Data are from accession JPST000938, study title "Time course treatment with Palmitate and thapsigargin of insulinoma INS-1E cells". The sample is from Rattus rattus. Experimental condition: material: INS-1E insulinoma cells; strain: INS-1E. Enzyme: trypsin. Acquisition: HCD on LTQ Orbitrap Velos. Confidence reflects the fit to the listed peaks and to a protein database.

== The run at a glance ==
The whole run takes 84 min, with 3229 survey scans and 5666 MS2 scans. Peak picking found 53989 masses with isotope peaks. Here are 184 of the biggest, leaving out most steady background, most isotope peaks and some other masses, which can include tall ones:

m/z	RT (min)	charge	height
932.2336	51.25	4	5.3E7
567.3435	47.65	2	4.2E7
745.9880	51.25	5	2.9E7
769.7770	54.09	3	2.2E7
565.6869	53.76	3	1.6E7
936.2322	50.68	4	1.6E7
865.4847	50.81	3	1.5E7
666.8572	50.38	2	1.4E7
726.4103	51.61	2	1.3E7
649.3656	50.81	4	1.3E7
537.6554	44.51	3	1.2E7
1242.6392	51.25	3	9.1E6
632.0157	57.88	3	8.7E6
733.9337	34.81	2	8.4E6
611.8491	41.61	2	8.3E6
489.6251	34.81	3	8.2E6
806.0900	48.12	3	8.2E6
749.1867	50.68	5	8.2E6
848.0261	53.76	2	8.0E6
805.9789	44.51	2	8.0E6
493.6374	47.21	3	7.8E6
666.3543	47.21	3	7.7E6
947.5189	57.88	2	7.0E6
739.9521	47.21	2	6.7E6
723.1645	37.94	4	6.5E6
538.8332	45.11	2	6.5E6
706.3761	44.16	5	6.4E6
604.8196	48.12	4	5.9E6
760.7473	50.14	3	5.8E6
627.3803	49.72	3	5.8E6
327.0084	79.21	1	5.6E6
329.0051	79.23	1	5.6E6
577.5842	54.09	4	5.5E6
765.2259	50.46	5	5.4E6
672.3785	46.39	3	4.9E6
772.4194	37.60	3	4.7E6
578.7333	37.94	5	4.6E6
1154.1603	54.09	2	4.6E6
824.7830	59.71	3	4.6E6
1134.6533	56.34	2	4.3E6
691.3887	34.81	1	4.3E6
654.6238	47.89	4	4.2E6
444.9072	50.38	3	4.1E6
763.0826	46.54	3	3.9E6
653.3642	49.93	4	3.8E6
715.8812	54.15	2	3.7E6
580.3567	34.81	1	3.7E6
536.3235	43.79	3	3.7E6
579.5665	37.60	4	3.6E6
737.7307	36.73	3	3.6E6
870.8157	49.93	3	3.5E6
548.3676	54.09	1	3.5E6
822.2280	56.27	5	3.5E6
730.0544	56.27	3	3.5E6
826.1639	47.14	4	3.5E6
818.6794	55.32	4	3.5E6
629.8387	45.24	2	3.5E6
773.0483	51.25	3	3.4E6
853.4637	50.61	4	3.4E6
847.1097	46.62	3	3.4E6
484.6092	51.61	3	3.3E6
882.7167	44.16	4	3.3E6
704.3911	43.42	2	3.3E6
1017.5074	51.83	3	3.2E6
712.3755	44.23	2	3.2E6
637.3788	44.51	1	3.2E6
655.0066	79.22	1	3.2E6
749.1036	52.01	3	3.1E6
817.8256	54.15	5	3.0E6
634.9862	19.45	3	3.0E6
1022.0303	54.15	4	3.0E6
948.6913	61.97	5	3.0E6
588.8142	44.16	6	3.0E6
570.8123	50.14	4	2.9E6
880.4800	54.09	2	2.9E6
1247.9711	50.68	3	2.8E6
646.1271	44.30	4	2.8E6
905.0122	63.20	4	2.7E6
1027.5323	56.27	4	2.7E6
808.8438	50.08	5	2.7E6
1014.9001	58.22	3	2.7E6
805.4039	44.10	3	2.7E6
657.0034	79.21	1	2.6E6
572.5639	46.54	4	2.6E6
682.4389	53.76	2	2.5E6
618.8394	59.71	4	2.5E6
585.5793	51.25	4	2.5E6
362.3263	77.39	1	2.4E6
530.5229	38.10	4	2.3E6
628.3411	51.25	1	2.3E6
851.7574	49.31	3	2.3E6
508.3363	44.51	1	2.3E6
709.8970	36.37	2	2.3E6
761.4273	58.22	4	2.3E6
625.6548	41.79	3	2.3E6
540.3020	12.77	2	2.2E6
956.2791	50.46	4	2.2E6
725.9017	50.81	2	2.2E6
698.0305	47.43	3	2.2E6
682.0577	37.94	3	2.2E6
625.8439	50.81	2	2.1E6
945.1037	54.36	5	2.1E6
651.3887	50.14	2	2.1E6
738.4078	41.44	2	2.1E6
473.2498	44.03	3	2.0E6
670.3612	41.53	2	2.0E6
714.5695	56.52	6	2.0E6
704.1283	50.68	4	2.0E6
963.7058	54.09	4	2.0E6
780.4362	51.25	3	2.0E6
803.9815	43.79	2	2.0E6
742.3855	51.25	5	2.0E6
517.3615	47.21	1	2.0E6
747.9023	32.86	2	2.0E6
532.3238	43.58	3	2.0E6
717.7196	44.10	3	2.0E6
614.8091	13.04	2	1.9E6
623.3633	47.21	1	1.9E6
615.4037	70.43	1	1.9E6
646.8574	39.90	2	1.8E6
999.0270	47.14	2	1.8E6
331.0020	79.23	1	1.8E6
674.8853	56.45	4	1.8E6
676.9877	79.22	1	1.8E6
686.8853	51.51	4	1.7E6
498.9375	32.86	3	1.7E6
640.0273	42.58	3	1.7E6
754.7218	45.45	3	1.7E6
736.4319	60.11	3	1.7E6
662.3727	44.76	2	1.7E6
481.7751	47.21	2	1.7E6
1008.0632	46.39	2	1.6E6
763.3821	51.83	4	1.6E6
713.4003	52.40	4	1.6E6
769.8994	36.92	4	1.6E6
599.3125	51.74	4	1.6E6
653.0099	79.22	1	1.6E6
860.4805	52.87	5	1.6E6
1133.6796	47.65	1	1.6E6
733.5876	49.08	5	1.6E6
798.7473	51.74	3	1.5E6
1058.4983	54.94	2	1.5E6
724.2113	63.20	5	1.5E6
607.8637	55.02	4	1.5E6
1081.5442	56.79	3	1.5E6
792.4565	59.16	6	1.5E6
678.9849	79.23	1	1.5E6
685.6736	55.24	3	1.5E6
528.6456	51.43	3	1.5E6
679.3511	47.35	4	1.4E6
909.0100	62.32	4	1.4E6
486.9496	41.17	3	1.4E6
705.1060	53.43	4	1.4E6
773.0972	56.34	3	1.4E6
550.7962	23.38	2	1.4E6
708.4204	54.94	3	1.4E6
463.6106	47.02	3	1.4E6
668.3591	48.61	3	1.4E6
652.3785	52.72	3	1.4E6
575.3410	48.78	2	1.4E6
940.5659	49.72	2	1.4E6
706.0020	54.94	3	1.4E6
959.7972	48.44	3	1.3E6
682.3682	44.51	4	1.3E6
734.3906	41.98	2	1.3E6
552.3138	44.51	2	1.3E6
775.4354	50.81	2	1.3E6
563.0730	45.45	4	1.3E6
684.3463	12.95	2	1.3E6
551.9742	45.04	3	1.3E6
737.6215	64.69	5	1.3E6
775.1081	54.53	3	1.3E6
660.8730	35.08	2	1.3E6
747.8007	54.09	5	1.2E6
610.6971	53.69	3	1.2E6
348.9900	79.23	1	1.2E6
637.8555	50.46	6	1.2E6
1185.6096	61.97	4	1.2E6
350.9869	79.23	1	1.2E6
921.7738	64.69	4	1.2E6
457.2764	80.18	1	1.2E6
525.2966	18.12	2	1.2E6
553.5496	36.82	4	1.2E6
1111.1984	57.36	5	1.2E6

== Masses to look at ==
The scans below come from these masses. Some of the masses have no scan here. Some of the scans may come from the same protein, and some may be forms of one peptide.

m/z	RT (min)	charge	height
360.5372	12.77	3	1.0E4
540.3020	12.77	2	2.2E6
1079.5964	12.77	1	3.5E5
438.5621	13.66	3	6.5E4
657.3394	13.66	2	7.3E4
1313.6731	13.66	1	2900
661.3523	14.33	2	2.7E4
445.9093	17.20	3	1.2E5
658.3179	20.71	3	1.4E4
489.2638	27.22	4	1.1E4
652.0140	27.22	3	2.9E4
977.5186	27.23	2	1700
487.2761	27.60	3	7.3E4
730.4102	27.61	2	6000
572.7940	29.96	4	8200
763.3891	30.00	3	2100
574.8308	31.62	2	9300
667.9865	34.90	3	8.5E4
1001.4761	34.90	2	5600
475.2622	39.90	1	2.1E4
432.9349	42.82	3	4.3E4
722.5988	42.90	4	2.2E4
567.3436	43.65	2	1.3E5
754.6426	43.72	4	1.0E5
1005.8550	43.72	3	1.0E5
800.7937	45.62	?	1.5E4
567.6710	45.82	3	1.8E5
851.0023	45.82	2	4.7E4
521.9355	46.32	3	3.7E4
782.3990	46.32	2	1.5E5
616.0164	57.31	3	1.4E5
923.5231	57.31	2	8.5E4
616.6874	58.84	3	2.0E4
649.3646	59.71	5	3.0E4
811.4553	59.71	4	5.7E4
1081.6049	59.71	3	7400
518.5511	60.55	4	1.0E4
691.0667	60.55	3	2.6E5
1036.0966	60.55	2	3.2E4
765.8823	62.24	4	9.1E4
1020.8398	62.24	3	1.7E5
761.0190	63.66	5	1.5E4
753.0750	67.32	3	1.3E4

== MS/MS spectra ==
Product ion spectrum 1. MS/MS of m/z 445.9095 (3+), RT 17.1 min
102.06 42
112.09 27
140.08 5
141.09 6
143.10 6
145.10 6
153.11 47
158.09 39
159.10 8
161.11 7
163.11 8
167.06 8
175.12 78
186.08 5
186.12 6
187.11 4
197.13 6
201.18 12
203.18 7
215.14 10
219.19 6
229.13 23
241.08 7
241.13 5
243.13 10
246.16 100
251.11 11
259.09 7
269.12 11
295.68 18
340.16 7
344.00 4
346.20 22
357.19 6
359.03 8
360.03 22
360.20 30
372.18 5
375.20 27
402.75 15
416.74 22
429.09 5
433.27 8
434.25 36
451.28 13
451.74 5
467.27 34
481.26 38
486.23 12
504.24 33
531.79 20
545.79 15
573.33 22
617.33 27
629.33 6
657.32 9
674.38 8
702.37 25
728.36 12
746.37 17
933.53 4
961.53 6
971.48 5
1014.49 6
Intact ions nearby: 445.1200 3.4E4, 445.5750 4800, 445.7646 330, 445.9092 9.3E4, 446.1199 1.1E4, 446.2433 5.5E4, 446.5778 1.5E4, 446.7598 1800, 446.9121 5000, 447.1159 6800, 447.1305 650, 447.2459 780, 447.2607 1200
Interpreted peaks:
| m/z | ion |
|---|---|
| 175.12 | y1 |
| 246.16 | y2 |
| 375.20 | y3 |
| 504.24 | y4 |
| 617.33 | y5 |
| 746.37 | y6 |
| 451.74 | y7^2 |
| 434.25 | b1 |
| 295.68 | b2^2 |
| 360.20 | b3^2 |
| 416.74 | b4^2 |
| 961.53 | b5 |
| 481.26 | b5^2 |
| 545.79 | b6^2 |
| 158.09 | y1-17 |
| 229.13 | y2-17 |
| 357.19 | y3-18 |
| 486.23 | y4-18 |
| 728.36 | y6-18 |
| 573.33 | b2-17 |
| 702.37 | b3-17 |
| 933.53 | a5 |
| 215.14 | int. EL-28 |
| 241.08 | int. EE-18 |
| 243.13 | int. EL |
| 259.09 | int. EE |
| 372.18 | int. ELE |
| 102.06 | Imm-E |
| 112.09 | Imm-R-17 |
Possible identities:
#1 [iTRAQ8plex]-ERELEEAR - 99%

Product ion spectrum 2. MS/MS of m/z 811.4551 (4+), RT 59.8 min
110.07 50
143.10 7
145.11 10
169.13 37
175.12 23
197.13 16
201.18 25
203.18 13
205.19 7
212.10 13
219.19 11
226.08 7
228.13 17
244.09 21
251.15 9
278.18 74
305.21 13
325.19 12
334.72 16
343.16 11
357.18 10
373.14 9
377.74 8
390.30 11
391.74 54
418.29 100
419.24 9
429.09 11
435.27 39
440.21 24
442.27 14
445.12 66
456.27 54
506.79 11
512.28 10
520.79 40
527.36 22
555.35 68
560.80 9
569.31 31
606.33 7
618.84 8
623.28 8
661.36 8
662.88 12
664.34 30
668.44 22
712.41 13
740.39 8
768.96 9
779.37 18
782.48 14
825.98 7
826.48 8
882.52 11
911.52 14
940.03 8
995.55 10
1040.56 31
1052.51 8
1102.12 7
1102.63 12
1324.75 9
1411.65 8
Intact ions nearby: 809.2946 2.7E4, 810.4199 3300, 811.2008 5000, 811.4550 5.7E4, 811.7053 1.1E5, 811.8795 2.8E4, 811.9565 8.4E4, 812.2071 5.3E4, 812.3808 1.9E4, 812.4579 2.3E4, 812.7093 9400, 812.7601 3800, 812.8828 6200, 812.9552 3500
Interpreted peaks:
| m/z | ion |
|---|---|
| 175.12 | y1 |
| 435.27 | y3 |
| 664.34 | y5 |
| 779.37 | y6 |
| 606.33 | y7^2 |
| 1324.75 | y8 |
| 662.88 | y8^2 |
| 712.41 | y9^2 |
| 768.96 | y10^2 |
| 825.98 | y11^2 |
| 882.52 | y12^2 |
| 940.03 | y13^2 |
| 1102.12 | y16^2 |
| 418.29 | b1 |
| 555.35 | b2 |
| 278.18 | b2^2 |
| 668.44 | b3 |
| 334.72 | b3^2 |
| 782.48 | b4 |
| 391.74 | b4^2 |
| 911.52 | b5 |
| 456.27 | b5^2 |
| 1040.56 | b6 |
| 520.79 | b6^2 |
| 569.31 | b7^2 |
| 618.84 | b8^2 |
| 740.39 | b10^2 |
| 995.55 | y14-17^2 |
| 512.28 | b6-17^2 |
| 560.80 | b7-17^2 |
| 390.30 | a1 |
| 527.36 | a2 |
| 169.13 | int. PV-28 |
| 197.13 | int. PV |
| 226.08 | int. NE-18 |
| 228.13 | int. LN |
| 244.09 | int. NE |
| 251.15 | int. HL |
| 325.19 | int. PVQ |
| 343.16 | int. VQD |
| 357.18 | int. LNE |
| 373.14 | int. NEE |
| 440.21 | int. PVQD |
| 110.07 | Imm-H |
| 305.21 | whole tag |
| 826.48 | y11^2+i |
| 1102.63 | y16^2+i |
Possible identities:
#1 [iTRAQ8plex]-LHLNEEPVQDLNIVLK[iTRAQ8plex]DNDFLR - 99%

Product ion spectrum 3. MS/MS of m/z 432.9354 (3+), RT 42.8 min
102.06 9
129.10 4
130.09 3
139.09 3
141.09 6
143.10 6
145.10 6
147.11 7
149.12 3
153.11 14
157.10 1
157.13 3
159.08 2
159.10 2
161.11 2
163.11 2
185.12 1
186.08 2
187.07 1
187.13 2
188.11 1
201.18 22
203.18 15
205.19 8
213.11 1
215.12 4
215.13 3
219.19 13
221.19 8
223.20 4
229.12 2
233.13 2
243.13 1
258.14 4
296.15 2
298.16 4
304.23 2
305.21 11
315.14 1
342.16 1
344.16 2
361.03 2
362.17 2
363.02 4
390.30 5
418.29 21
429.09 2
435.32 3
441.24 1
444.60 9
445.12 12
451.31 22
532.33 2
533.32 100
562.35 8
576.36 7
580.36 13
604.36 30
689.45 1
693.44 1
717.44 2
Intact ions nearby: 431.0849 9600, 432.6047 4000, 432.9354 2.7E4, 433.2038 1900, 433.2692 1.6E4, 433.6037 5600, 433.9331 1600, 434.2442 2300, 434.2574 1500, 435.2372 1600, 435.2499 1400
Interpreted peaks: none
Possible identities: unknown

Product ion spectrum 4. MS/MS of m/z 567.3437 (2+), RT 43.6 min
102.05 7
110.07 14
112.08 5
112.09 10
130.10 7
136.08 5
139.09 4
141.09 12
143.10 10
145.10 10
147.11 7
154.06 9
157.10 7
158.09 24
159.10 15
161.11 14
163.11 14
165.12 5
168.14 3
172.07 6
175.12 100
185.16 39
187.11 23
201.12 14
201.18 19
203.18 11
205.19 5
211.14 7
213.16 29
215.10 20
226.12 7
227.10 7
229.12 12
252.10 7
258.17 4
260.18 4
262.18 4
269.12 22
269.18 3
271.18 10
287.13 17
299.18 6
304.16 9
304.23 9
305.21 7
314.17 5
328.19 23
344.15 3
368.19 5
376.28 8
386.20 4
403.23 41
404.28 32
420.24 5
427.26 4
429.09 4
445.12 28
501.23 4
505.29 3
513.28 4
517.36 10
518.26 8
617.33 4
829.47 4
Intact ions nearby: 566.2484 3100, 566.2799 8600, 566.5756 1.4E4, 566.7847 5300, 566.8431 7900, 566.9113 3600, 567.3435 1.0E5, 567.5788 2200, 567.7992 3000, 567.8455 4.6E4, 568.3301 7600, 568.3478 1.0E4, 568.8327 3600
Interpreted peaks:
| m/z | ion |
|---|---|
| 175.12 | y1 |
| 304.16 | y2 |
| 403.23 | y3 |
| 518.26 | y4 |
| 617.33 | y5 |
| 404.28 | b1 |
| 517.36 | b2 |
| 158.09 | y1-17 |
| 287.13 | y2-17 |
| 386.20 | y3-17 |
| 501.23 | y4-17 |
| 376.28 | a1 |
| 314.17 | int. VDV |
| 328.19 | int. LVD |
| 344.15 | int. DVE |
| 427.26 | int. LVDV |
| 102.05 | Imm-E |
| 112.09 | Imm-R-17 |
| 305.21 | whole tag |
Possible identities:
#1 [iTRAQ8plex]-VLVDVER - 99%

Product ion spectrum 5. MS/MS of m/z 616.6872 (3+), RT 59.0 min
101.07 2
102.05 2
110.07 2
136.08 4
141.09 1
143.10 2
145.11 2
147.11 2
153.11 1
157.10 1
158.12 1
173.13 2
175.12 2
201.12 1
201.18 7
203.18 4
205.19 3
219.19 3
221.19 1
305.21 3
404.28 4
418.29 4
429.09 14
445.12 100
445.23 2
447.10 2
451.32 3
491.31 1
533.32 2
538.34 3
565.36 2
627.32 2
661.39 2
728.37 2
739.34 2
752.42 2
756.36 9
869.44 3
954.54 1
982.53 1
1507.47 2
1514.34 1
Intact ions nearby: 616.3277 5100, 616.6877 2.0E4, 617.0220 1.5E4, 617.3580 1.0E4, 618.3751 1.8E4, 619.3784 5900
Interpreted peaks: none
Possible identities: no confident match

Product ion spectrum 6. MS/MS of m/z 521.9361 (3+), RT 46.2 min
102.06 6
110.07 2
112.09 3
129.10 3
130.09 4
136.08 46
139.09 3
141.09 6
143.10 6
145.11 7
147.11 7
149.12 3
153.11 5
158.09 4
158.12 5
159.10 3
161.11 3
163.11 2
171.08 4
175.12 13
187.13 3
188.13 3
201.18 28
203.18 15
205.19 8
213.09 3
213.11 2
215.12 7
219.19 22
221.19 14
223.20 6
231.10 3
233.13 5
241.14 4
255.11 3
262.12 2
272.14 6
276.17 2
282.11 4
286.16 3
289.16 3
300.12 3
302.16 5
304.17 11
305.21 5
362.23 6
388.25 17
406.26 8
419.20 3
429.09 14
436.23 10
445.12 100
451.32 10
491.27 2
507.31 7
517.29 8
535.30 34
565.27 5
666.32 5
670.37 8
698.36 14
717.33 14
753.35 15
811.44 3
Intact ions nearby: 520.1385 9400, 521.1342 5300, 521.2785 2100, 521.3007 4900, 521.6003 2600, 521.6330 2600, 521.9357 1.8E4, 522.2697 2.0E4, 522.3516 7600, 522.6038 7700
Interpreted peaks:
| m/z | ion |
|---|---|
| 175.12 | y1 |
| 289.16 | y2 |
| 436.23 | y3 |
| 565.27 | y4 |
| 666.32 | y5 |
| 753.35 | y6 |
| 406.26 | b1 |
| 535.30 | b2 |
| 698.36 | b3 |
| 811.44 | b4 |
| 158.09 | y1-17 |
| 272.14 | y2-17 |
| 419.20 | y3-17 |
| 517.29 | b2-18 |
| 507.31 | a2 |
| 670.37 | a3 |
| 102.06 | Imm-E |
| 112.09 | Imm-R-17 |
| 136.08 | Imm-Y |
| 305.21 | whole tag |
Possible identities:
#1 [iTRAQ8plex]-TEYISTEFNR - 99%

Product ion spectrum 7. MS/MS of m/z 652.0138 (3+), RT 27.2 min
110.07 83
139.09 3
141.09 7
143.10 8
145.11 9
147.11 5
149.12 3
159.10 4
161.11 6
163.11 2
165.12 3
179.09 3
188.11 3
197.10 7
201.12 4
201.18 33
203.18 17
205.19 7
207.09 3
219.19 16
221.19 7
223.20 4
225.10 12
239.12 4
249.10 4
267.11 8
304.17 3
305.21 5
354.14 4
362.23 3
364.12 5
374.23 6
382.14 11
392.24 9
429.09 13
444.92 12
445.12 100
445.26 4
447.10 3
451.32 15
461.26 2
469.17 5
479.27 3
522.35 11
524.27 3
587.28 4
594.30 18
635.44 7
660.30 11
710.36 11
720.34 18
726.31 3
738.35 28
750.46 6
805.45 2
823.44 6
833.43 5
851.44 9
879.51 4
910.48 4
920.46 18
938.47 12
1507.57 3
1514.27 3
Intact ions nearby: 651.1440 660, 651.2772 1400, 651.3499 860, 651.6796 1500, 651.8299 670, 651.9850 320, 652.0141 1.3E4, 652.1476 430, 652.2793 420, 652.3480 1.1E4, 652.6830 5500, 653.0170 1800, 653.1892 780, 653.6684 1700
Interpreted peaks:
| m/z | ion |
|---|---|
| 451.32 | y1 |
| 522.35 | y2 |
| 635.44 | y3 |
| 750.46 | y4 |
| 879.51 | y5 |
| 392.24 | b1 |
| 479.27 | b2 |
| 594.30 | b3 |
| 738.35 | b5 |
| 851.44 | b6 |
| 938.47 | b7 |
| 660.30 | b10^2 |
| 720.34 | b5-18 |
| 833.43 | b6-18 |
| 920.46 | b7-18 |
| 710.36 | a5 |
| 823.44 | a6 |
| 910.48 | a7 |
| 354.14 | int. SHE |
| 364.12 | int. HED-18 |
| 382.14 | int. HED |
| 469.17 | int. SHED |
| 110.07 | Imm-H |
| 305.21 | whole tag |
Possible identities:
#1 [iTRAQ8plex]-SSDGSLSHEDLAK[iTRAQ8plex] - 99%

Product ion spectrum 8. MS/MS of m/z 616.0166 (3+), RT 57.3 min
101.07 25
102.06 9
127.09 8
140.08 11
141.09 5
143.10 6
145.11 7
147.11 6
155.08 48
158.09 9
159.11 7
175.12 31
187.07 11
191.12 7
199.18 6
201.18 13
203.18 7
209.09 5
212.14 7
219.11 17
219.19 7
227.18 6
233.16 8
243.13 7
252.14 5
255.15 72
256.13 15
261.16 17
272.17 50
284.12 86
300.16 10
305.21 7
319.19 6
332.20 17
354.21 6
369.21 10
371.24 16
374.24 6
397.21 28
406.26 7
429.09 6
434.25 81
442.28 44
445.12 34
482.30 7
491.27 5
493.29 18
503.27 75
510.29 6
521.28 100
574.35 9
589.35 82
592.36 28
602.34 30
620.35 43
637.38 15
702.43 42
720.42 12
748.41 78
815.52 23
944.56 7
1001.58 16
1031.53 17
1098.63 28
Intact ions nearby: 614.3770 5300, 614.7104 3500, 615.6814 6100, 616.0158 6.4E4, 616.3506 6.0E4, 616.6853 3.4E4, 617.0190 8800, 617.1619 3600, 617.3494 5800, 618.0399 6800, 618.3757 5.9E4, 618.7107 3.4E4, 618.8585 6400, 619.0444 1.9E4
Interpreted peaks:
| m/z | ion |
|---|---|
| 175.12 | y1 |
| 272.17 | y2 |
| 371.24 | y3 |
| 442.28 | y4 |
| 589.35 | y5 |
| 702.43 | y6 |
| 815.52 | y7 |
| 944.56 | y8 |
| 1001.58 | y9 |
| 1098.63 | y10 |
| 434.25 | b1 |
| 521.28 | b2 |
| 620.35 | b3 |
| 748.41 | b4 |
| 1031.53 | b7 |
| 158.09 | y1-17 |
| 255.15 | y2-17 |
| 354.21 | y3-17 |
| 503.27 | b2-18 |
| 602.34 | b3-18 |
| 406.26 | a1 |
| 493.29 | a2 |
| 592.36 | a3 |
| 720.42 | a4 |
| 127.09 | int. PG-28 |
| 155.08 | int. PG |
| 187.07 | int. GE |
| 191.12 | int. FA-28 |
| 199.18 | int. LL-28 |
| 219.11 | int. FA |
| 227.18 | int. LL |
| 233.16 | int. LF-28 |
| 243.13 | int. EL |
| 261.16 | int. LF |
| 284.12 | int. PGE |
| 300.16 | int. GEL |
| 332.20 | int. LFA |
| 374.24 | int. LLF |
| 397.21 | int. PGEL |
| 510.29 | int. PGELL |
| 101.07 | Imm-Q |
| 102.06 | Imm-E |
| 305.21 | whole tag |
Possible identities:
#1 [iTRAQ8plex]-ESVQPGELLFAVPR - 99%

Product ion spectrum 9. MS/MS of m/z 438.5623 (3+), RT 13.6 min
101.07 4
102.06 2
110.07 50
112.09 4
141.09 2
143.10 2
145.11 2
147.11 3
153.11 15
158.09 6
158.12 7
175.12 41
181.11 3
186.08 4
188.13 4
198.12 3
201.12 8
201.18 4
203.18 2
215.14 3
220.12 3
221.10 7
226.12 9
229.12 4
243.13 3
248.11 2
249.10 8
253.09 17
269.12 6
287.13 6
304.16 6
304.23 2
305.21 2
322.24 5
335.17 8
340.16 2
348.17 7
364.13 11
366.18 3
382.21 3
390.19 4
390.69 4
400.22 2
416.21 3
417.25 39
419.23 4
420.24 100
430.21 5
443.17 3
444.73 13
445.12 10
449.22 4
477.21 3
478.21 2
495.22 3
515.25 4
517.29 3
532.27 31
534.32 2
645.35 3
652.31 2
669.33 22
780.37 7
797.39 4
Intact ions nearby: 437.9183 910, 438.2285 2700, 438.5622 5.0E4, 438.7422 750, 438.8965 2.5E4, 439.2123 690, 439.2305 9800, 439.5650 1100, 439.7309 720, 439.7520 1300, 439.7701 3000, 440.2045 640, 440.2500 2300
Interpreted peaks:
| m/z | ion |
|---|---|
| 175.12 | y1 |
| 304.16 | y2 |
| 417.25 | y3 |
| 532.27 | y4 |
| 669.33 | y5 |
| 335.17 | y5^2 |
| 797.39 | y6 |
| 420.24 | b1 |
| 517.29 | b2 |
| 645.35 | b3 |
| 158.09 | y1-17 |
| 287.13 | y2-17 |
| 400.22 | y3-17 |
| 515.25 | y4-17 |
| 652.31 | y5-17 |
| 780.37 | y6-17 |
| 390.19 | y6-18^2 |
| 390.69 | y6-17^2 |
| 198.12 | int. PQ-28 |
| 201.12 | int. DL-28 |
| 215.14 | int. LE-28 |
| 226.12 | int. PQ |
| 229.12 | int. DL |
| 243.13 | int. LE |
| 253.09 | int. HD |
| 366.18 | int. HDL |
| 478.21 | int. PQHD |
| 495.22 | int. HDLE |
| 101.07 | Imm-Q |
| 102.06 | Imm-E |
| 110.07 | Imm-H |
| 112.09 | Imm-R-17 |
| 305.21 | whole tag |
Possible identities:
#1 [iTRAQ8plex]-DPQHDLER - 99%

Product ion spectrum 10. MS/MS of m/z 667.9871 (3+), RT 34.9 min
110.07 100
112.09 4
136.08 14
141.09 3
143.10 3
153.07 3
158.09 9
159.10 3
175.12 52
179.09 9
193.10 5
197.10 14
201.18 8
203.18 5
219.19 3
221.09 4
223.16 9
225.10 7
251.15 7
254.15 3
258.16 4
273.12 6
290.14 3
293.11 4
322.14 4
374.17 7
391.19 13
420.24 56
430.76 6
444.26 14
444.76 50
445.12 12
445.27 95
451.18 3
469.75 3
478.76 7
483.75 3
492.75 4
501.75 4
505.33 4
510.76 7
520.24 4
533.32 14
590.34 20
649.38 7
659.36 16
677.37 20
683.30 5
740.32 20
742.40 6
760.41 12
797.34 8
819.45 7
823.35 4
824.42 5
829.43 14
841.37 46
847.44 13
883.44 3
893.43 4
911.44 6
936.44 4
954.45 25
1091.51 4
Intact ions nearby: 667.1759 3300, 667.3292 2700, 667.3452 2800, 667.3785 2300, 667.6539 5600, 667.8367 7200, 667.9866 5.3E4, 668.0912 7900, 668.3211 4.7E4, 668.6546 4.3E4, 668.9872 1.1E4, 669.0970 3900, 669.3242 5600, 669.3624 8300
Interpreted peaks:
| m/z | ion |
|---|---|
| 175.12 | y1 |
| 290.14 | y2 |
| 391.19 | y3 |
| 520.24 | y4 |
| 683.30 | y5 |
| 740.32 | y6 |
| 841.37 | y7 |
| 954.45 | y8 |
| 1091.51 | y9 |
| 420.24 | b1 |
| 533.32 | b2 |
| 590.34 | b3 |
| 677.37 | b4 |
| 824.42 | b5 |
| 911.44 | b6 |
| 158.09 | y1-17 |
| 273.12 | y2-17 |
| 374.17 | y3-17 |
| 823.35 | y7-18 |
| 936.44 | y8-18 |
| 659.36 | b4-18 |
| 760.41 | b5-64 |
| 847.44 | b6-64 |
| 893.43 | b6-18 |
| 505.33 | a2 |
| 649.38 | a4 |
| 883.44 | a6 |
| 193.10 | int. GY-28 |
| 197.10 | int. SH-28 |
| 221.09 | int. GY |
| 223.16 | int. HL-28 |
| 225.10 | int. SH |
| 251.15 | int. HL |
| 293.11 | int. YE |
| 322.14 | int. TGY |
| 451.18 | int. TGYE |
| 110.07 | Imm-H |
| 112.09 | Imm-R-17 |
| 136.08 | Imm-Y |
Possible identities:
#1 [iTRAQ8plex]-DLGSM[Oxidation]SHLTGYETDR - 99%

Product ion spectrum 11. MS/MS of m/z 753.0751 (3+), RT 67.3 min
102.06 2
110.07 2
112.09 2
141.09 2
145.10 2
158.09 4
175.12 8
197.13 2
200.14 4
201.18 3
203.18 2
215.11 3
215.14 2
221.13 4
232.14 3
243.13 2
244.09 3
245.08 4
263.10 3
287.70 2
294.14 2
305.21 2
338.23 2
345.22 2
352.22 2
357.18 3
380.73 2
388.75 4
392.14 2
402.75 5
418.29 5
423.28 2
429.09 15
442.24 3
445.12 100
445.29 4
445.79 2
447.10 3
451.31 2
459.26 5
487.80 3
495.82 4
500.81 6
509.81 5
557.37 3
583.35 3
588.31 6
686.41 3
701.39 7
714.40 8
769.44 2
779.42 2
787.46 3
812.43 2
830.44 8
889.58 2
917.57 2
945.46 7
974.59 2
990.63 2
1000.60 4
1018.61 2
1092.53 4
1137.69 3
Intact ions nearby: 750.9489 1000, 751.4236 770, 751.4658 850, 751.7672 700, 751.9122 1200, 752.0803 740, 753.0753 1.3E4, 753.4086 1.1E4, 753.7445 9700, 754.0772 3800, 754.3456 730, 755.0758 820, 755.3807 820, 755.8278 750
Interpreted peaks:
| m/z | ion |
|---|---|
| 175.12 | y1 |
| 232.14 | y2 |
| 345.22 | y3 |
| 459.26 | y4 |
| 588.31 | y5 |
| 701.39 | y6 |
| 830.44 | y7 |
| 945.46 | y8 |
| 1092.53 | y9 |
| 418.29 | b1 |
| 287.70 | b2^2 |
| 352.22 | b3^2 |
| 402.75 | b4^2 |
| 917.57 | b5 |
| 1018.61 | b6 |
| 509.81 | b6^2 |
| 583.35 | b7^2 |
| 714.40 | b9^2 |
| 158.09 | y1-17 |
| 215.11 | y2-17 |
| 442.24 | y4-17 |
| 812.43 | y7-18 |
| 557.37 | b2-17 |
| 686.41 | b3-17 |
| 787.46 | b4-17 |
| 1000.60 | b6-18 |
| 500.81 | b6-18^2 |
| 889.58 | a5 |
| 990.63 | a6 |
| 357.18 | int. LEN |
| 392.14 | int. FDE |
| 102.06 | Imm-E |
| 112.09 | Imm-R-17 |
| 305.21 | whole tag |
Possible identities:
#1 [iTRAQ8plex]-LRETLTFFDELENIGR - 99%

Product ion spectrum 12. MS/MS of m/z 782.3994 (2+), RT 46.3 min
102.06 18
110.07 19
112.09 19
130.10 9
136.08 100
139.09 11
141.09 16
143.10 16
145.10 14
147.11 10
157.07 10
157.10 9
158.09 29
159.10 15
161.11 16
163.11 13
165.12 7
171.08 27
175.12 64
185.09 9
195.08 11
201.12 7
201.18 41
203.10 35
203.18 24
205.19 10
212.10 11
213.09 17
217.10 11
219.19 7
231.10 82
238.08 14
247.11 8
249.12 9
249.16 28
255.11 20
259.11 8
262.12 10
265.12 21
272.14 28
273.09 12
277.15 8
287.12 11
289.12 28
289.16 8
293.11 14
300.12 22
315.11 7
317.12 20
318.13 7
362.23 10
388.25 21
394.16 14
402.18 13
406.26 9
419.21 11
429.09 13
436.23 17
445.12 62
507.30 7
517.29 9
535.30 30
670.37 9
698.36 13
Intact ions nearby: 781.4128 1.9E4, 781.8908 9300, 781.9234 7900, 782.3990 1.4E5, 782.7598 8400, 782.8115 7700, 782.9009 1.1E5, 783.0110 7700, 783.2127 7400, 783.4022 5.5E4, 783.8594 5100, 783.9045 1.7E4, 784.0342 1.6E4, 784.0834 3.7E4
The same neutral mass as scan 6, in a different charge state and at about the same time. Shared peaks include that scan's b1, b2, b3, y1, y2 and y3.
Interpreted peaks:
| m/z | ion |
|---|---|
| 175.12 | y1 |
| 289.16 | y2 |
| 436.23 | y3 |
| 406.26 | b1 |
| 535.30 | b2 |
| 698.36 | b3 |
| 158.09 | y1-17 |
| 272.14 | y2-17 |
| 419.21 | y3-17 |
| 517.29 | b2-18 |
| 507.30 | a2 |
| 670.37 | a3 |
| 300.12 | int. STE-18 |
| 318.13 | int. STE |
| 102.06 | Imm-E |
| 112.09 | Imm-R-17 |
| 136.08 | Imm-Y |
Possible identities:
#1 [iTRAQ8plex]-TEYISTEFNR - 99%

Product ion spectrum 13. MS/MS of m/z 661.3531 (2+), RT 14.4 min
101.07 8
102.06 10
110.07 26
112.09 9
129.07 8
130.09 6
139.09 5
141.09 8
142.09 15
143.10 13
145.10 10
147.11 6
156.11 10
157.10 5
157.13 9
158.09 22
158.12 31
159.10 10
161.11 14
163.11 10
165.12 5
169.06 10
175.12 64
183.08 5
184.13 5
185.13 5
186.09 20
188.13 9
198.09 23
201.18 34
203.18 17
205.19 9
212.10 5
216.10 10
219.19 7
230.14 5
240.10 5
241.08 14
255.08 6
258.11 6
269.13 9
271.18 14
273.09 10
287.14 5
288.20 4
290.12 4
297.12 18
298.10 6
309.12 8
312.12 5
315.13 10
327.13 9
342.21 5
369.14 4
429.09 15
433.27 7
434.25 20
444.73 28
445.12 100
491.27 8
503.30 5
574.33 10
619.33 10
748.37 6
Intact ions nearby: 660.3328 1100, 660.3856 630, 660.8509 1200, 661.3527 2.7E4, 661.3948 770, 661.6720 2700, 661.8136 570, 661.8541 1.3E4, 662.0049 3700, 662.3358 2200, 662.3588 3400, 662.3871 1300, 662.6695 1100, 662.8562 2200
Interpreted peaks:
| m/z | ion |
|---|---|
| 175.12 | y1 |
| 288.20 | y2 |
| 503.30 | y5 |
| 574.33 | y6 |
| 444.73 | y9^2 |
| 434.25 | b1 |
| 491.27 | b2 |
| 619.33 | b3 |
| 748.37 | b4 |
| 158.09 | y1-17 |
| 271.18 | y2-17 |
| 342.21 | y3-17 |
| 198.09 | int. AGS-18 |
| 216.10 | int. AGS |
| 240.10 | int. EAG-18 |
| 258.11 | int. EAG |
| 287.14 | int. AGSA |
| 297.12 | int. GQE-18 |
| 315.13 | int. GQE |
| 101.07 | Imm-Q |
| 102.06 | Imm-E |
| 112.09 | Imm-R-17 |
Possible identities:
#1 [iTRAQ8plex]-EGQEAGSALR - 99%

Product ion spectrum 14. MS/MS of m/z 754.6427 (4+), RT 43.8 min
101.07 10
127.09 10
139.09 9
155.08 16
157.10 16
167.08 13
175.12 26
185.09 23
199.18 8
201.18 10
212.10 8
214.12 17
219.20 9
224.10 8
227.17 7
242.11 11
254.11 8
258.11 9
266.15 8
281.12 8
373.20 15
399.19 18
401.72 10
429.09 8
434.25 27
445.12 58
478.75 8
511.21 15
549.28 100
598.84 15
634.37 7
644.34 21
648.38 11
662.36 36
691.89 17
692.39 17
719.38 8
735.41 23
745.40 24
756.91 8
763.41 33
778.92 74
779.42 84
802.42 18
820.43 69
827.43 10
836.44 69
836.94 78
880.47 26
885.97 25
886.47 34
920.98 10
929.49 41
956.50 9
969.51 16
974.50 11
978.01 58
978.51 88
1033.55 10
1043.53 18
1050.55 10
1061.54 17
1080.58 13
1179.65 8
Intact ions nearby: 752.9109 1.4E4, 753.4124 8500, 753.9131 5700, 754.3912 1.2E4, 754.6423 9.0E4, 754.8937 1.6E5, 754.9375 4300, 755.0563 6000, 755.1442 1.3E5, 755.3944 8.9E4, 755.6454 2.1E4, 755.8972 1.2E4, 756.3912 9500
Interpreted peaks:
| m/z | ion |
|---|---|
| 175.12 | y1 |
| 644.34 | y6 |
| 598.84 | y11^2 |
| 648.38 | y12^2 |
| 691.89 | y13^2 |
| 735.41 | y14^2 |
| 778.92 | y15^2 |
| 836.44 | y16^2 |
| 885.97 | y17^2 |
| 929.49 | y18^2 |
| 978.01 | y19^2 |
| 434.25 | b1 |
| 549.28 | b2 |
| 662.36 | b3 |
| 763.41 | b4 |
| 820.43 | b5 |
| 974.50 | b7 |
| 1061.54 | b8 |
| 880.47 | y8-17 |
| 1080.58 | y10-17 |
| 1179.65 | y11-17 |
| 827.43 | y16-18^2 |
| 920.98 | y18-17^2 |
| 969.51 | y19-17^2 |
| 745.40 | b4-18 |
| 802.42 | b5-18 |
| 956.50 | b7-18 |
| 1043.53 | b8-18 |
| 634.37 | a3 |
| 1033.55 | a8 |
| 127.09 | int. GP-28 |
| 155.08 | int. GP |
| 157.10 | int. SP-28 |
| 167.08 | int. SP-18 |
| 185.09 | int. SP |
| 212.10 | int. GPG |
| 224.10 | int. PGS-18 |
| 242.11 | int. PGS |
| 373.20 | int. SSVV |
| 399.19 | int. PSVD |
| 692.39 | y13^2+i |
| 779.42 | y15^2+i |
| 836.94 | y16^2+i |
| 886.47 | y17^2+i |
| 978.51 | y19^2+i |
Possible identities:
#1 [iTRAQ8plex]-EDITGPGSPSVDSSSVVTVPRPSTPSR - 99%

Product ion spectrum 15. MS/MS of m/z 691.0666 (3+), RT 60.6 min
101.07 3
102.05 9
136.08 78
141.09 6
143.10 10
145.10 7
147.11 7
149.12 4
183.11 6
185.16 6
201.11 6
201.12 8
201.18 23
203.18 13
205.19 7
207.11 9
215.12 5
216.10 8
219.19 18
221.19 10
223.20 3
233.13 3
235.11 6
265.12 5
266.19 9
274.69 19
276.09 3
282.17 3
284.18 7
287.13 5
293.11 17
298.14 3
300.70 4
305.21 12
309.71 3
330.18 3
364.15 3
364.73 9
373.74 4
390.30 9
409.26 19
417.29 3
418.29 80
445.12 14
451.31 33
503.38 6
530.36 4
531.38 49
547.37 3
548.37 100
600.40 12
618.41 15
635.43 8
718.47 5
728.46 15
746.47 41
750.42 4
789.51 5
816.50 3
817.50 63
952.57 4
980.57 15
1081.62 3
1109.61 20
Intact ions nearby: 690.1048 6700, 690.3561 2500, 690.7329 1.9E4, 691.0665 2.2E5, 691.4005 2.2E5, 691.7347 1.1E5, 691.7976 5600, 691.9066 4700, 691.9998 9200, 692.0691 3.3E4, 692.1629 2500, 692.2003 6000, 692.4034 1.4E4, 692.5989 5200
Interpreted peaks:
| m/z | ion |
|---|---|
| 451.31 | y1 |
| 548.37 | y2 |
| 274.69 | y2^2 |
| 750.42 | y4 |
| 418.29 | b1 |
| 531.38 | b2 |
| 618.41 | b3 |
| 746.47 | b4 |
| 817.50 | b5 |
| 980.57 | b6 |
| 1109.61 | b7 |
| 530.36 | y2-18 |
| 600.40 | b3-18 |
| 728.46 | b4-18 |
| 390.30 | a1 |
| 503.38 | a2 |
| 718.47 | a4 |
| 789.51 | a5 |
| 952.57 | a6 |
| 1081.62 | a7 |
| 183.11 | int. IS-18 |
| 201.12 | int. IS |
| 207.11 | int. AY-28 |
| 216.10 | int. SQ |
| 235.11 | int. AY |
| 265.12 | int. YE-28 |
| 287.13 | int. SQA |
| 293.11 | int. YE |
| 364.15 | int. AYE |
| 101.07 | Imm-Q |
| 102.05 | Imm-E |
| 136.08 | Imm-Y |
| 305.21 | whole tag |
Possible identities:
#1 [iTRAQ8plex]-LISQAYEVLSDPK[iTRAQ8plex] - 99%

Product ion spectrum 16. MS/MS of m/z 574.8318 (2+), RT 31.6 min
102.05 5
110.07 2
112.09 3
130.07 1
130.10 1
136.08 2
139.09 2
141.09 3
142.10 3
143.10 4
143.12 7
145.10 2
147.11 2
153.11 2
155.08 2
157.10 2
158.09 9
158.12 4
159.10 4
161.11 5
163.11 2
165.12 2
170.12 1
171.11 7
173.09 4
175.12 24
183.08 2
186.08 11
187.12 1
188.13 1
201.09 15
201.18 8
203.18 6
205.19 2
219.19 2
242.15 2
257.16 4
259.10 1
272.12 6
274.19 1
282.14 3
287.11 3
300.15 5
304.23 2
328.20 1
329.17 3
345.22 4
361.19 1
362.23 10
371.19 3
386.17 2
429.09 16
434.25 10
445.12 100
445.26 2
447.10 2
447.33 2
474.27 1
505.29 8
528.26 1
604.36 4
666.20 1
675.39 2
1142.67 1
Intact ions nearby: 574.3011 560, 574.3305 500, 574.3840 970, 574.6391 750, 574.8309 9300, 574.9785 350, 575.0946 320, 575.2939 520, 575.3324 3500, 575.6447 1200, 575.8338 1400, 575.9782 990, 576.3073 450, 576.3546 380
Interpreted peaks:
| m/z | ion |
|---|---|
| 175.12 | y1 |
| 274.19 | y2 |
| 345.22 | y3 |
| 474.27 | y4 |
| 434.25 | b1 |
| 505.29 | b2 |
| 604.36 | b3 |
| 675.39 | b4 |
| 158.09 | y1-17 |
| 257.16 | y2-17 |
| 328.20 | y3-17 |
| 242.15 | int. AVA |
| 272.12 | int. AEA |
| 282.14 | int. VAE-18 |
| 300.15 | int. VAE |
| 371.19 | int. AVAE |
| 102.05 | Imm-E |
| 112.09 | Imm-R-17 |
Possible identities:
#1 [iTRAQ8plex]-EAVAEAVR - 99%

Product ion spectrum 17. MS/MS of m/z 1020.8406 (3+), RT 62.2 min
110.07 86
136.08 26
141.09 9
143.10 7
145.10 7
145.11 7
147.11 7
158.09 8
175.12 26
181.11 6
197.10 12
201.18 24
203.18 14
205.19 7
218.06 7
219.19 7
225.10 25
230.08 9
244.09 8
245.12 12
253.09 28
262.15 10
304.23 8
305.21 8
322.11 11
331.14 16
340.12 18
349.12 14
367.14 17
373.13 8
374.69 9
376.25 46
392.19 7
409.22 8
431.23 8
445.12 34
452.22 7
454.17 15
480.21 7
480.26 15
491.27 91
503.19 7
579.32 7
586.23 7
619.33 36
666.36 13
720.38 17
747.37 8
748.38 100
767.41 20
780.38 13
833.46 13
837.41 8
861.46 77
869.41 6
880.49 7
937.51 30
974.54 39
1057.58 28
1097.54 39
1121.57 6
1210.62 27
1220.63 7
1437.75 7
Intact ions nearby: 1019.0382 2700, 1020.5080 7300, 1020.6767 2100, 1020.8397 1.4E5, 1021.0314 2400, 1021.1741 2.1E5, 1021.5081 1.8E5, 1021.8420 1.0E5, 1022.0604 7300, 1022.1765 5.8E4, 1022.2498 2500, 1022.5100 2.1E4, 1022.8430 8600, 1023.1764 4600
Interpreted peaks:
| m/z | ion |
|---|---|
| 175.12 | y1 |
| 262.15 | y2 |
| 409.22 | y3 |
| 480.26 | y4 |
| 579.32 | y5 |
| 666.36 | y6 |
| 767.41 | y7 |
| 880.49 | y8 |
| 937.51 | y9 |
| 1097.54 | y10 |
| 1210.62 | y11 |
| 1437.75 | y13 |
| 376.25 | b1 |
| 491.27 | b2 |
| 619.33 | b3 |
| 748.38 | b4 |
| 861.46 | b5 |
| 974.54 | b6 |
| 1121.57 | b7 |
| 869.41 | b12^2 |
| 158.09 | y1-17 |
| 245.12 | y2-17 |
| 392.19 | y3-17 |
| 1057.58 | b7-64 |
| 720.38 | a4 |
| 833.46 | a5 |
| 197.10 | int. SH-28 |
| 218.06 | int. C[Carbamidomethyl]G |
| 225.10 | int. SH |
| 230.08 | int. DN |
| 244.09 | int. DQ |
| 253.09 | int. HD |
| 322.11 | int. SHD-18 |
| 331.14 | int. IC[Carbamidomethyl]G |
| 340.12 | int. SHD |
| 367.14 | int. HDN |
| 373.13 | int. DQE |
| 454.17 | int. SHDN |
| 503.19 | int. YSHD |
| 110.07 | Imm-H |
| 136.08 | Imm-Y |
| 305.21 | whole tag |
Possible identities:
#1 [iTRAQ8plex]-ADQELLM[Oxidation]YSHDNIIC[Carbamidomethyl]GITSVAFSR - 99%

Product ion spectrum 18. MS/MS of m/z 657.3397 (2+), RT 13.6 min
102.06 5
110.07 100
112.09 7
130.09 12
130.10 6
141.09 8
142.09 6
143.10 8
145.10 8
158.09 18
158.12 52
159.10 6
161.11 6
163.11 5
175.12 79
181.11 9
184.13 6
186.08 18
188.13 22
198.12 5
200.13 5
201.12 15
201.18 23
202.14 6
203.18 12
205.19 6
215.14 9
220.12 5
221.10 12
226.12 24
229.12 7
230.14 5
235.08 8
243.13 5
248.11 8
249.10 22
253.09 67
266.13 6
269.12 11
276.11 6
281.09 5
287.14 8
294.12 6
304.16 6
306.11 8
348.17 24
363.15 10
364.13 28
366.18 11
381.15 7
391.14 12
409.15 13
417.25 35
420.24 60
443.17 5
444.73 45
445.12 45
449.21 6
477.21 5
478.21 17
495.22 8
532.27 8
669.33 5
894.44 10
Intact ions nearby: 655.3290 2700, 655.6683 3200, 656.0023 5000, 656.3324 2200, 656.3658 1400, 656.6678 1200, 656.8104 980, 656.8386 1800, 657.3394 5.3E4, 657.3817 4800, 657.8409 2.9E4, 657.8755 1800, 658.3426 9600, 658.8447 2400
Same neutral mass as scan 9, in a different charge state and at about the same time. The peaks in common include scan 9's b1, y1, y2, y3, y4 and y5.
Interpreted peaks:
| m/z | ion |
|---|---|
| 175.12 | y1 |
| 304.16 | y2 |
| 417.25 | y3 |
| 532.27 | y4 |
| 669.33 | y5 |
| 894.44 | y7 |
| 420.24 | b1 |
| 158.09 | y1-17 |
| 287.14 | y2-17 |
| 366.18 | int. HDL |
| 381.15 | int. QHD |
| 478.21 | int. PQHD |
| 495.22 | int. HDLE |
| 102.06 | Imm-E |
| 110.07 | Imm-H |
| 112.09 | Imm-R-17 |
Possible identities:
#1 [iTRAQ8plex]-DPQHDLER - 99%

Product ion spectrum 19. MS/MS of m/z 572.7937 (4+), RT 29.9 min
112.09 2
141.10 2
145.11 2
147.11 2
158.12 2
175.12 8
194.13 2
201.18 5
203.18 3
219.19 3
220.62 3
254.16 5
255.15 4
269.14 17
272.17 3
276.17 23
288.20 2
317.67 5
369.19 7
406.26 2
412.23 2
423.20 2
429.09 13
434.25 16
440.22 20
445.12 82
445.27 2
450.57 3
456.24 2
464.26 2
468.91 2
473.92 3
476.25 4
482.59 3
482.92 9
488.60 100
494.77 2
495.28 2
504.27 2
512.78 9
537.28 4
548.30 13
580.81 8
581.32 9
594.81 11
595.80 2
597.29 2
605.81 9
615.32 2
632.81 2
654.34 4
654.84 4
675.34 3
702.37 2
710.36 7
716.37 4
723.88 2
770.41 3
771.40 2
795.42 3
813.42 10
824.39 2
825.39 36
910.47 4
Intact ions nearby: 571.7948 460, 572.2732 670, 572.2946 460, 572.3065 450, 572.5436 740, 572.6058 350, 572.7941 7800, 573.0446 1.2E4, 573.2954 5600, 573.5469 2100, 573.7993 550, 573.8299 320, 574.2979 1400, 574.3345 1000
Interpreted peaks:
| m/z | ion |
|---|---|
| 175.12 | y1 |
| 276.17 | y2 |
| 476.25 | y4 |
| 464.26 | y8^2 |
| 512.78 | y9^2 |
| 548.30 | y10^2 |
| 605.81 | y11^2 |
| 456.24 | y12^3 |
| 488.60 | y13^3 |
| 434.25 | b1 |
| 581.32 | b2 |
| 710.36 | b3 |
| 825.39 | b4 |
| 597.29 | b7^2 |
| 632.81 | b8^2 |
| 615.32 | y5-17 |
| 716.37 | y6-17 |
| 813.42 | y7-17 |
| 910.47 | y8-17 |
| 504.27 | y9-17^2 |
| 675.34 | y12-17^2 |
| 723.88 | y13-17^2 |
| 406.26 | a1 |
| 254.16 | int. PR |
| 369.19 | int. DPR |
| 440.22 | int. PRDA |
| 537.28 | int. PRDAP |
| 112.09 | Imm-R-17 |
Possible identities:
#1 [iTRAQ8plex]-EFEDPRDAPPPTRAETR - 99%

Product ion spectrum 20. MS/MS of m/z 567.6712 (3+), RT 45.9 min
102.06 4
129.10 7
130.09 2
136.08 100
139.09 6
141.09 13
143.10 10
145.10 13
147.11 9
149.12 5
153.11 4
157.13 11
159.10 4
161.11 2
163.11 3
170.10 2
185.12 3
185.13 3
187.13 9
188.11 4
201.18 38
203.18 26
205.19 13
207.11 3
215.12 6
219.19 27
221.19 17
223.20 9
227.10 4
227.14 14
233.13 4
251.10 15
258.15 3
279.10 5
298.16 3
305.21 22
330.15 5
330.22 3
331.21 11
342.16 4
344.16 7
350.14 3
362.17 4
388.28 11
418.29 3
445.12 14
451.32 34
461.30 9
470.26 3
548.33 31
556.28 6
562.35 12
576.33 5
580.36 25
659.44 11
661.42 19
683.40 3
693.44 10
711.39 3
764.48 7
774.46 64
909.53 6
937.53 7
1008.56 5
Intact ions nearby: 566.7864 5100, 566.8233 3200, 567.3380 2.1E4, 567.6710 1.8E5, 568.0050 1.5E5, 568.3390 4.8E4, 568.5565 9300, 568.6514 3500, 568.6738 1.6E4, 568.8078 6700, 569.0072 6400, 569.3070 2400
Interpreted peaks:
| m/z | ion |
|---|---|
| 451.32 | y1 |
| 580.36 | y2 |
| 693.44 | y3 |
| 764.48 | y4 |
| 227.14 | b2 |
| 659.44 | b3 |
| 330.22 | b3^2 |
| 774.46 | b4 |
| 937.53 | b5 |
| 1008.56 | b6 |
| 562.35 | y2-18 |
| 909.53 | y5-18 |
| 350.14 | int. DYA |
| 661.42 | int. LK[iTRAQ8plex]D |
| 711.39 | int. K[iTRAQ8plex]DY |
| 102.06 | Imm-E |
| 136.08 | Imm-Y |
| 305.21 | whole tag |
Possible identities:
#1 [Acetyl]-ALK[iTRAQ8plex]DYAIEK[iTRAQ8plex] - 99%

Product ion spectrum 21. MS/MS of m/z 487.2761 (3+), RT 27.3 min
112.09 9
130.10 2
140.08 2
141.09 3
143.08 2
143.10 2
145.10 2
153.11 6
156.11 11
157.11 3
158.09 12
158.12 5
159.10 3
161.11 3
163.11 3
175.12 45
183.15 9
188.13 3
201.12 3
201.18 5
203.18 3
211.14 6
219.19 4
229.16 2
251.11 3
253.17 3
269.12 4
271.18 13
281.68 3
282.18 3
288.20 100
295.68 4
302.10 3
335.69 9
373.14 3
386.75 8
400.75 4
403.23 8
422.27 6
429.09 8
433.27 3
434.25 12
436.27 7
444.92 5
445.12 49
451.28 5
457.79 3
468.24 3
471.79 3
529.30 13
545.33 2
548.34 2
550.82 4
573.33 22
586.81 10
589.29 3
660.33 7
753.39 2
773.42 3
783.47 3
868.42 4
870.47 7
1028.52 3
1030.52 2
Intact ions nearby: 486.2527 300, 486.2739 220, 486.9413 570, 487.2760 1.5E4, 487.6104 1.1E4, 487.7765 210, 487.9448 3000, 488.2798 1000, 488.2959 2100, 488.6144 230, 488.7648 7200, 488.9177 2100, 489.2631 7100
Interpreted peaks:
| m/z | ion |
|---|---|
| 175.12 | y1 |
| 288.20 | y2 |
| 403.23 | y3 |
| 589.29 | y5 |
| 660.33 | y6 |
| 773.42 | y7 |
| 870.47 | y8 |
| 434.25 | b1 |
| 295.68 | b2^2 |
| 400.75 | b4^2 |
| 436.27 | b5^2 |
| 471.79 | b6^2 |
| 529.30 | b7^2 |
| 586.81 | b8^2 |
| 157.11 | y1-18 |
| 158.09 | y1-17 |
| 271.18 | y2-17 |
| 573.33 | b2-17 |
| 335.69 | b3-17^2 |
| 783.47 | b4-17 |
| 143.08 | int. AA |
| 183.15 | int. PL-28 |
| 211.14 | int. PL |
| 282.18 | int. PLA |
| 302.10 | int. ADD |
| 373.14 | int. AADD |
| 468.24 | int. PLAAD |
| 112.09 | Imm-R-17 |
Possible identities:
#1 [iTRAQ8plex]-ERPLAADDLR - 99%

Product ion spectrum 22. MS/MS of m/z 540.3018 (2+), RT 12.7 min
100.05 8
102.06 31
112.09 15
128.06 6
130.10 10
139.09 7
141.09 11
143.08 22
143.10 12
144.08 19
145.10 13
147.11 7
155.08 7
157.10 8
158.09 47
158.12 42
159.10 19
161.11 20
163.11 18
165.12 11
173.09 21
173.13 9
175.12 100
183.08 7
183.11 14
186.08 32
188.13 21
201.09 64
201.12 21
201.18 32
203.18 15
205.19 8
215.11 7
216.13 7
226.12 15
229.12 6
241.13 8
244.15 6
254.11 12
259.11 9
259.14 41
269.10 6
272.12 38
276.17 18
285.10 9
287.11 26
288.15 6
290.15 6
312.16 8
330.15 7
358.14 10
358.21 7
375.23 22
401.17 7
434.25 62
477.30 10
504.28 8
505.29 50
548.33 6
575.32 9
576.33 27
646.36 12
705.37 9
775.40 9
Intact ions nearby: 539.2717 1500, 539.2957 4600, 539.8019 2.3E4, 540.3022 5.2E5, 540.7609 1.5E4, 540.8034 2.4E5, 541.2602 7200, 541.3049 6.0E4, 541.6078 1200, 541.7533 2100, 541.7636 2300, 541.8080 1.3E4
Interpreted peaks:
| m/z | ion |
|---|---|
| 175.12 | y1 |
| 276.17 | y2 |
| 375.23 | y3 |
| 504.28 | y4 |
| 575.32 | y5 |
| 646.36 | y6 |
| 434.25 | b1 |
| 505.29 | b2 |
| 576.33 | b3 |
| 705.37 | b4 |
| 158.09 | y1-17 |
| 259.14 | y2-17 |
| 358.21 | y3-17 |
| 477.30 | a2 |
| 548.33 | a3 |
| 254.11 | int. AAE-18 |
| 272.12 | int. AAE |
| 102.06 | Imm-E |
| 112.09 | Imm-R-17 |
Possible identities:
#1 [iTRAQ8plex]-EAAEVTR - 95%

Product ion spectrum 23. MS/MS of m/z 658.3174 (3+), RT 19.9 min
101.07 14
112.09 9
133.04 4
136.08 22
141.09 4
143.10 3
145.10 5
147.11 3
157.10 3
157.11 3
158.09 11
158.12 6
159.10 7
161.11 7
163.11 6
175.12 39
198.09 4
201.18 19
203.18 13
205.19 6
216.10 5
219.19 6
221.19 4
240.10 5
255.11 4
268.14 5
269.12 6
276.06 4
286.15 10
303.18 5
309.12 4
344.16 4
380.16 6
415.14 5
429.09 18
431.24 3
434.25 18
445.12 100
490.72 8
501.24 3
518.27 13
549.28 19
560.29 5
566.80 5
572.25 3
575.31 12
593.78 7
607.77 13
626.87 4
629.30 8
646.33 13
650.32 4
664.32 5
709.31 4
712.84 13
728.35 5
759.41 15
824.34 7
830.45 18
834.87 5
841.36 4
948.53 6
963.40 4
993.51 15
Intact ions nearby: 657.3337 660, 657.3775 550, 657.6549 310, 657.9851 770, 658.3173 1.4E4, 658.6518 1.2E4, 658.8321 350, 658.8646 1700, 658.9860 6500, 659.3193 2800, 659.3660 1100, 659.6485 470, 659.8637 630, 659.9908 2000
Interpreted peaks:
| m/z | ion |
|---|---|
| 175.12 | y1 |
| 303.18 | y2 |
| 431.24 | y3 |
| 518.27 | y4 |
| 646.33 | y5 |
| 759.41 | y6 |
| 830.45 | y7 |
| 993.51 | y8 |
| 575.31 | y9^2 |
| 712.84 | y11^2 |
| 434.25 | b1 |
| 549.28 | b2 |
| 709.31 | b3 |
| 824.34 | b4 |
| 490.72 | b5^2 |
| 572.25 | b6^2 |
| 607.77 | b7^2 |
| 664.32 | b8^2 |
| 728.35 | b9^2 |
| 157.11 | y1-18 |
| 158.09 | y1-17 |
| 286.15 | y2-17 |
| 501.24 | y4-17 |
| 629.30 | y5-17 |
| 566.80 | y9-17^2 |
| 963.40 | b5-17 |
| 198.09 | int. QS-18 |
| 216.10 | int. QS |
| 276.06 | int. DC[Carbamidomethyl] |
| 344.16 | int. QSQ |
| 101.07 | Imm-Q |
| 112.09 | Imm-R-17 |
| 133.04 | Imm-C(cam) |
| 136.08 | Imm-Y |
Possible identities:
#1 [iTRAQ8plex]-EDC[Carbamidomethyl]DRYALQSQQR - 99%

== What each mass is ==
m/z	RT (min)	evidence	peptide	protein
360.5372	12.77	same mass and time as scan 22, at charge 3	[iTRAQ8plex]-EAAEVTR	Dync1h1
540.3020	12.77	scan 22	[iTRAQ8plex]-EAAEVTR	Dync1h1
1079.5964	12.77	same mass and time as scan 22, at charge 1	[iTRAQ8plex]-EAAEVTR	Dync1h1
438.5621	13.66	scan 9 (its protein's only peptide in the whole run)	[iTRAQ8plex]-DPQHDLER	Uqcrfs1 (rests on one peptide)
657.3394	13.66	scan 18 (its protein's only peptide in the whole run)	[iTRAQ8plex]-DPQHDLER	Uqcrfs1 (rests on one peptide)
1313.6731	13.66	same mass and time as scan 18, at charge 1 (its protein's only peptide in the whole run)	[iTRAQ8plex]-DPQHDLER	Uqcrfs1 (rests on one peptide)
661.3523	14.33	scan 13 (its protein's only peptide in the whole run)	[iTRAQ8plex]-EGQEAGSALR	Hps1 (rests on one peptide)
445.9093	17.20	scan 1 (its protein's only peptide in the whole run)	[iTRAQ8plex]-ERELEEAR	Tln1 (rests on one peptide)
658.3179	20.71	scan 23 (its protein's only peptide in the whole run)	[iTRAQ8plex]-EDC[Carbamidomethyl]DRYALQSQQR	Acaa2 (rests on one peptide)
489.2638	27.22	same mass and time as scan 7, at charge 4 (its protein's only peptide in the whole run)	[iTRAQ8plex]-SSDGSLSHEDLAK[iTRAQ8plex]	Ppfia1 (rests on one peptide)
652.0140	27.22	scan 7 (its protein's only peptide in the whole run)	[iTRAQ8plex]-SSDGSLSHEDLAK[iTRAQ8plex]	Ppfia1 (rests on one peptide)
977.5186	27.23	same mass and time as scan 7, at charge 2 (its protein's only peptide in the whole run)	[iTRAQ8plex]-SSDGSLSHEDLAK[iTRAQ8plex]	Ppfia1 (rests on one peptide)
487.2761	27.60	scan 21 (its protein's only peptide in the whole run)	[iTRAQ8plex]-ERPLAADDLR	Nbeal2 (rests on one peptide)
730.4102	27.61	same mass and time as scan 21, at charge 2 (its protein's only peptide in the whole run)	[iTRAQ8plex]-ERPLAADDLR	Nbeal2 (rests on one peptide)
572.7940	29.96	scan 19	[iTRAQ8plex]-EFEDPRDAPPPTRAETR	Snrnp70
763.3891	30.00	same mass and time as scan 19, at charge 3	[iTRAQ8plex]-EFEDPRDAPPPTRAETR	Snrnp70
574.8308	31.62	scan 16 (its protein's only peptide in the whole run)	[iTRAQ8plex]-EAVAEAVR	Sars2 (rests on one peptide)
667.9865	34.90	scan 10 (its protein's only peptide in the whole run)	[iTRAQ8plex]-DLGSM[Oxidation]SHLTGYETDR	Coq6 (rests on one peptide)
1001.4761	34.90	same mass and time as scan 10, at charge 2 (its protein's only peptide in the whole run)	[iTRAQ8plex]-DLGSM[Oxidation]SHLTGYETDR	Coq6 (rests on one peptide)
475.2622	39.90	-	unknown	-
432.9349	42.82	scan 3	unknown	-
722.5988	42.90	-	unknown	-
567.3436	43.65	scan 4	[iTRAQ8plex]-VLVDVER	Snrnp70
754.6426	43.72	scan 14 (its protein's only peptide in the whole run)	[iTRAQ8plex]-EDITGPGSPSVDSSSVVTVPRPSTPSR	Fhip1b (rests on one peptide)
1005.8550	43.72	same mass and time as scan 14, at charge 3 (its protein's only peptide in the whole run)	[iTRAQ8plex]-EDITGPGSPSVDSSSVVTVPRPSTPSR	Fhip1b (rests on one peptide)
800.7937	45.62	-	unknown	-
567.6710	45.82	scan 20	[Acetyl]-ALK[iTRAQ8plex]DYAIEK[iTRAQ8plex]	Mcm7
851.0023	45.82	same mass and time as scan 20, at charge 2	[Acetyl]-ALK[iTRAQ8plex]DYAIEK[iTRAQ8plex]	Mcm7
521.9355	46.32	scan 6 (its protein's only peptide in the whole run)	[iTRAQ8plex]-TEYISTEFNR	Paf1 (rests on one peptide)
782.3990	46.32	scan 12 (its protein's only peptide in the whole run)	[iTRAQ8plex]-TEYISTEFNR	Paf1 (rests on one peptide)
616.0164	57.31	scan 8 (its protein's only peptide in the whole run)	[iTRAQ8plex]-ESVQPGELLFAVPR	Setd6 (rests on one peptide)
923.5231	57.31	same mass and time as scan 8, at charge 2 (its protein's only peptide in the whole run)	[iTRAQ8plex]-ESVQPGELLFAVPR	Setd6 (rests on one peptide)
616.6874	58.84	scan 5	unknown	-
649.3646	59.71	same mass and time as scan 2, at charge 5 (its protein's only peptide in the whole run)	[iTRAQ8plex]-LHLNEEPVQDLNIVLK[iTRAQ8plex]DNDFLR	Rpusd2 (rests on one peptide)
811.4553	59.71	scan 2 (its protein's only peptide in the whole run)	[iTRAQ8plex]-LHLNEEPVQDLNIVLK[iTRAQ8plex]DNDFLR	Rpusd2 (rests on one peptide)
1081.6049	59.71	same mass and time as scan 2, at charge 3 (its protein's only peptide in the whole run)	[iTRAQ8plex]-LHLNEEPVQDLNIVLK[iTRAQ8plex]DNDFLR	Rpusd2 (rests on one peptide)
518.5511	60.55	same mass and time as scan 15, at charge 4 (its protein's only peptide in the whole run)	[iTRAQ8plex]-LISQAYEVLSDPK[iTRAQ8plex]	Dnaja4 (rests on one peptide)
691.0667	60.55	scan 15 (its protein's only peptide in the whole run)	[iTRAQ8plex]-LISQAYEVLSDPK[iTRAQ8plex]	Dnaja4 (rests on one peptide)
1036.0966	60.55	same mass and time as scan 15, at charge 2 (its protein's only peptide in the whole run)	[iTRAQ8plex]-LISQAYEVLSDPK[iTRAQ8plex]	Dnaja4 (rests on one peptide)
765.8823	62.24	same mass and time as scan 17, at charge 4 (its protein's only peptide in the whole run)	[iTRAQ8plex]-ADQELLM[Oxidation]YSHDNIIC[Carbamidomethyl]GITSVAFSR	Gnb2 (rests on one peptide)
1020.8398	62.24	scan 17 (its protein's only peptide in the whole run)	[iTRAQ8plex]-ADQELLM[Oxidation]YSHDNIIC[Carbamidomethyl]GITSVAFSR	Gnb2 (rests on one peptide)
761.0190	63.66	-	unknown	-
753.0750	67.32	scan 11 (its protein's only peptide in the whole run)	[iTRAQ8plex]-LRETLTFFDELENIGR	Mis12 (rests on one peptide)

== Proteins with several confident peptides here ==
- Scans 4 and 19: 2 peptides of U1 small nuclear ribonucleoprotein 70 kDa (Snrnp70, F7FIU1, Rattus norvegicus). These scans cover residues 47-63 and 174-180 of its 451 residues.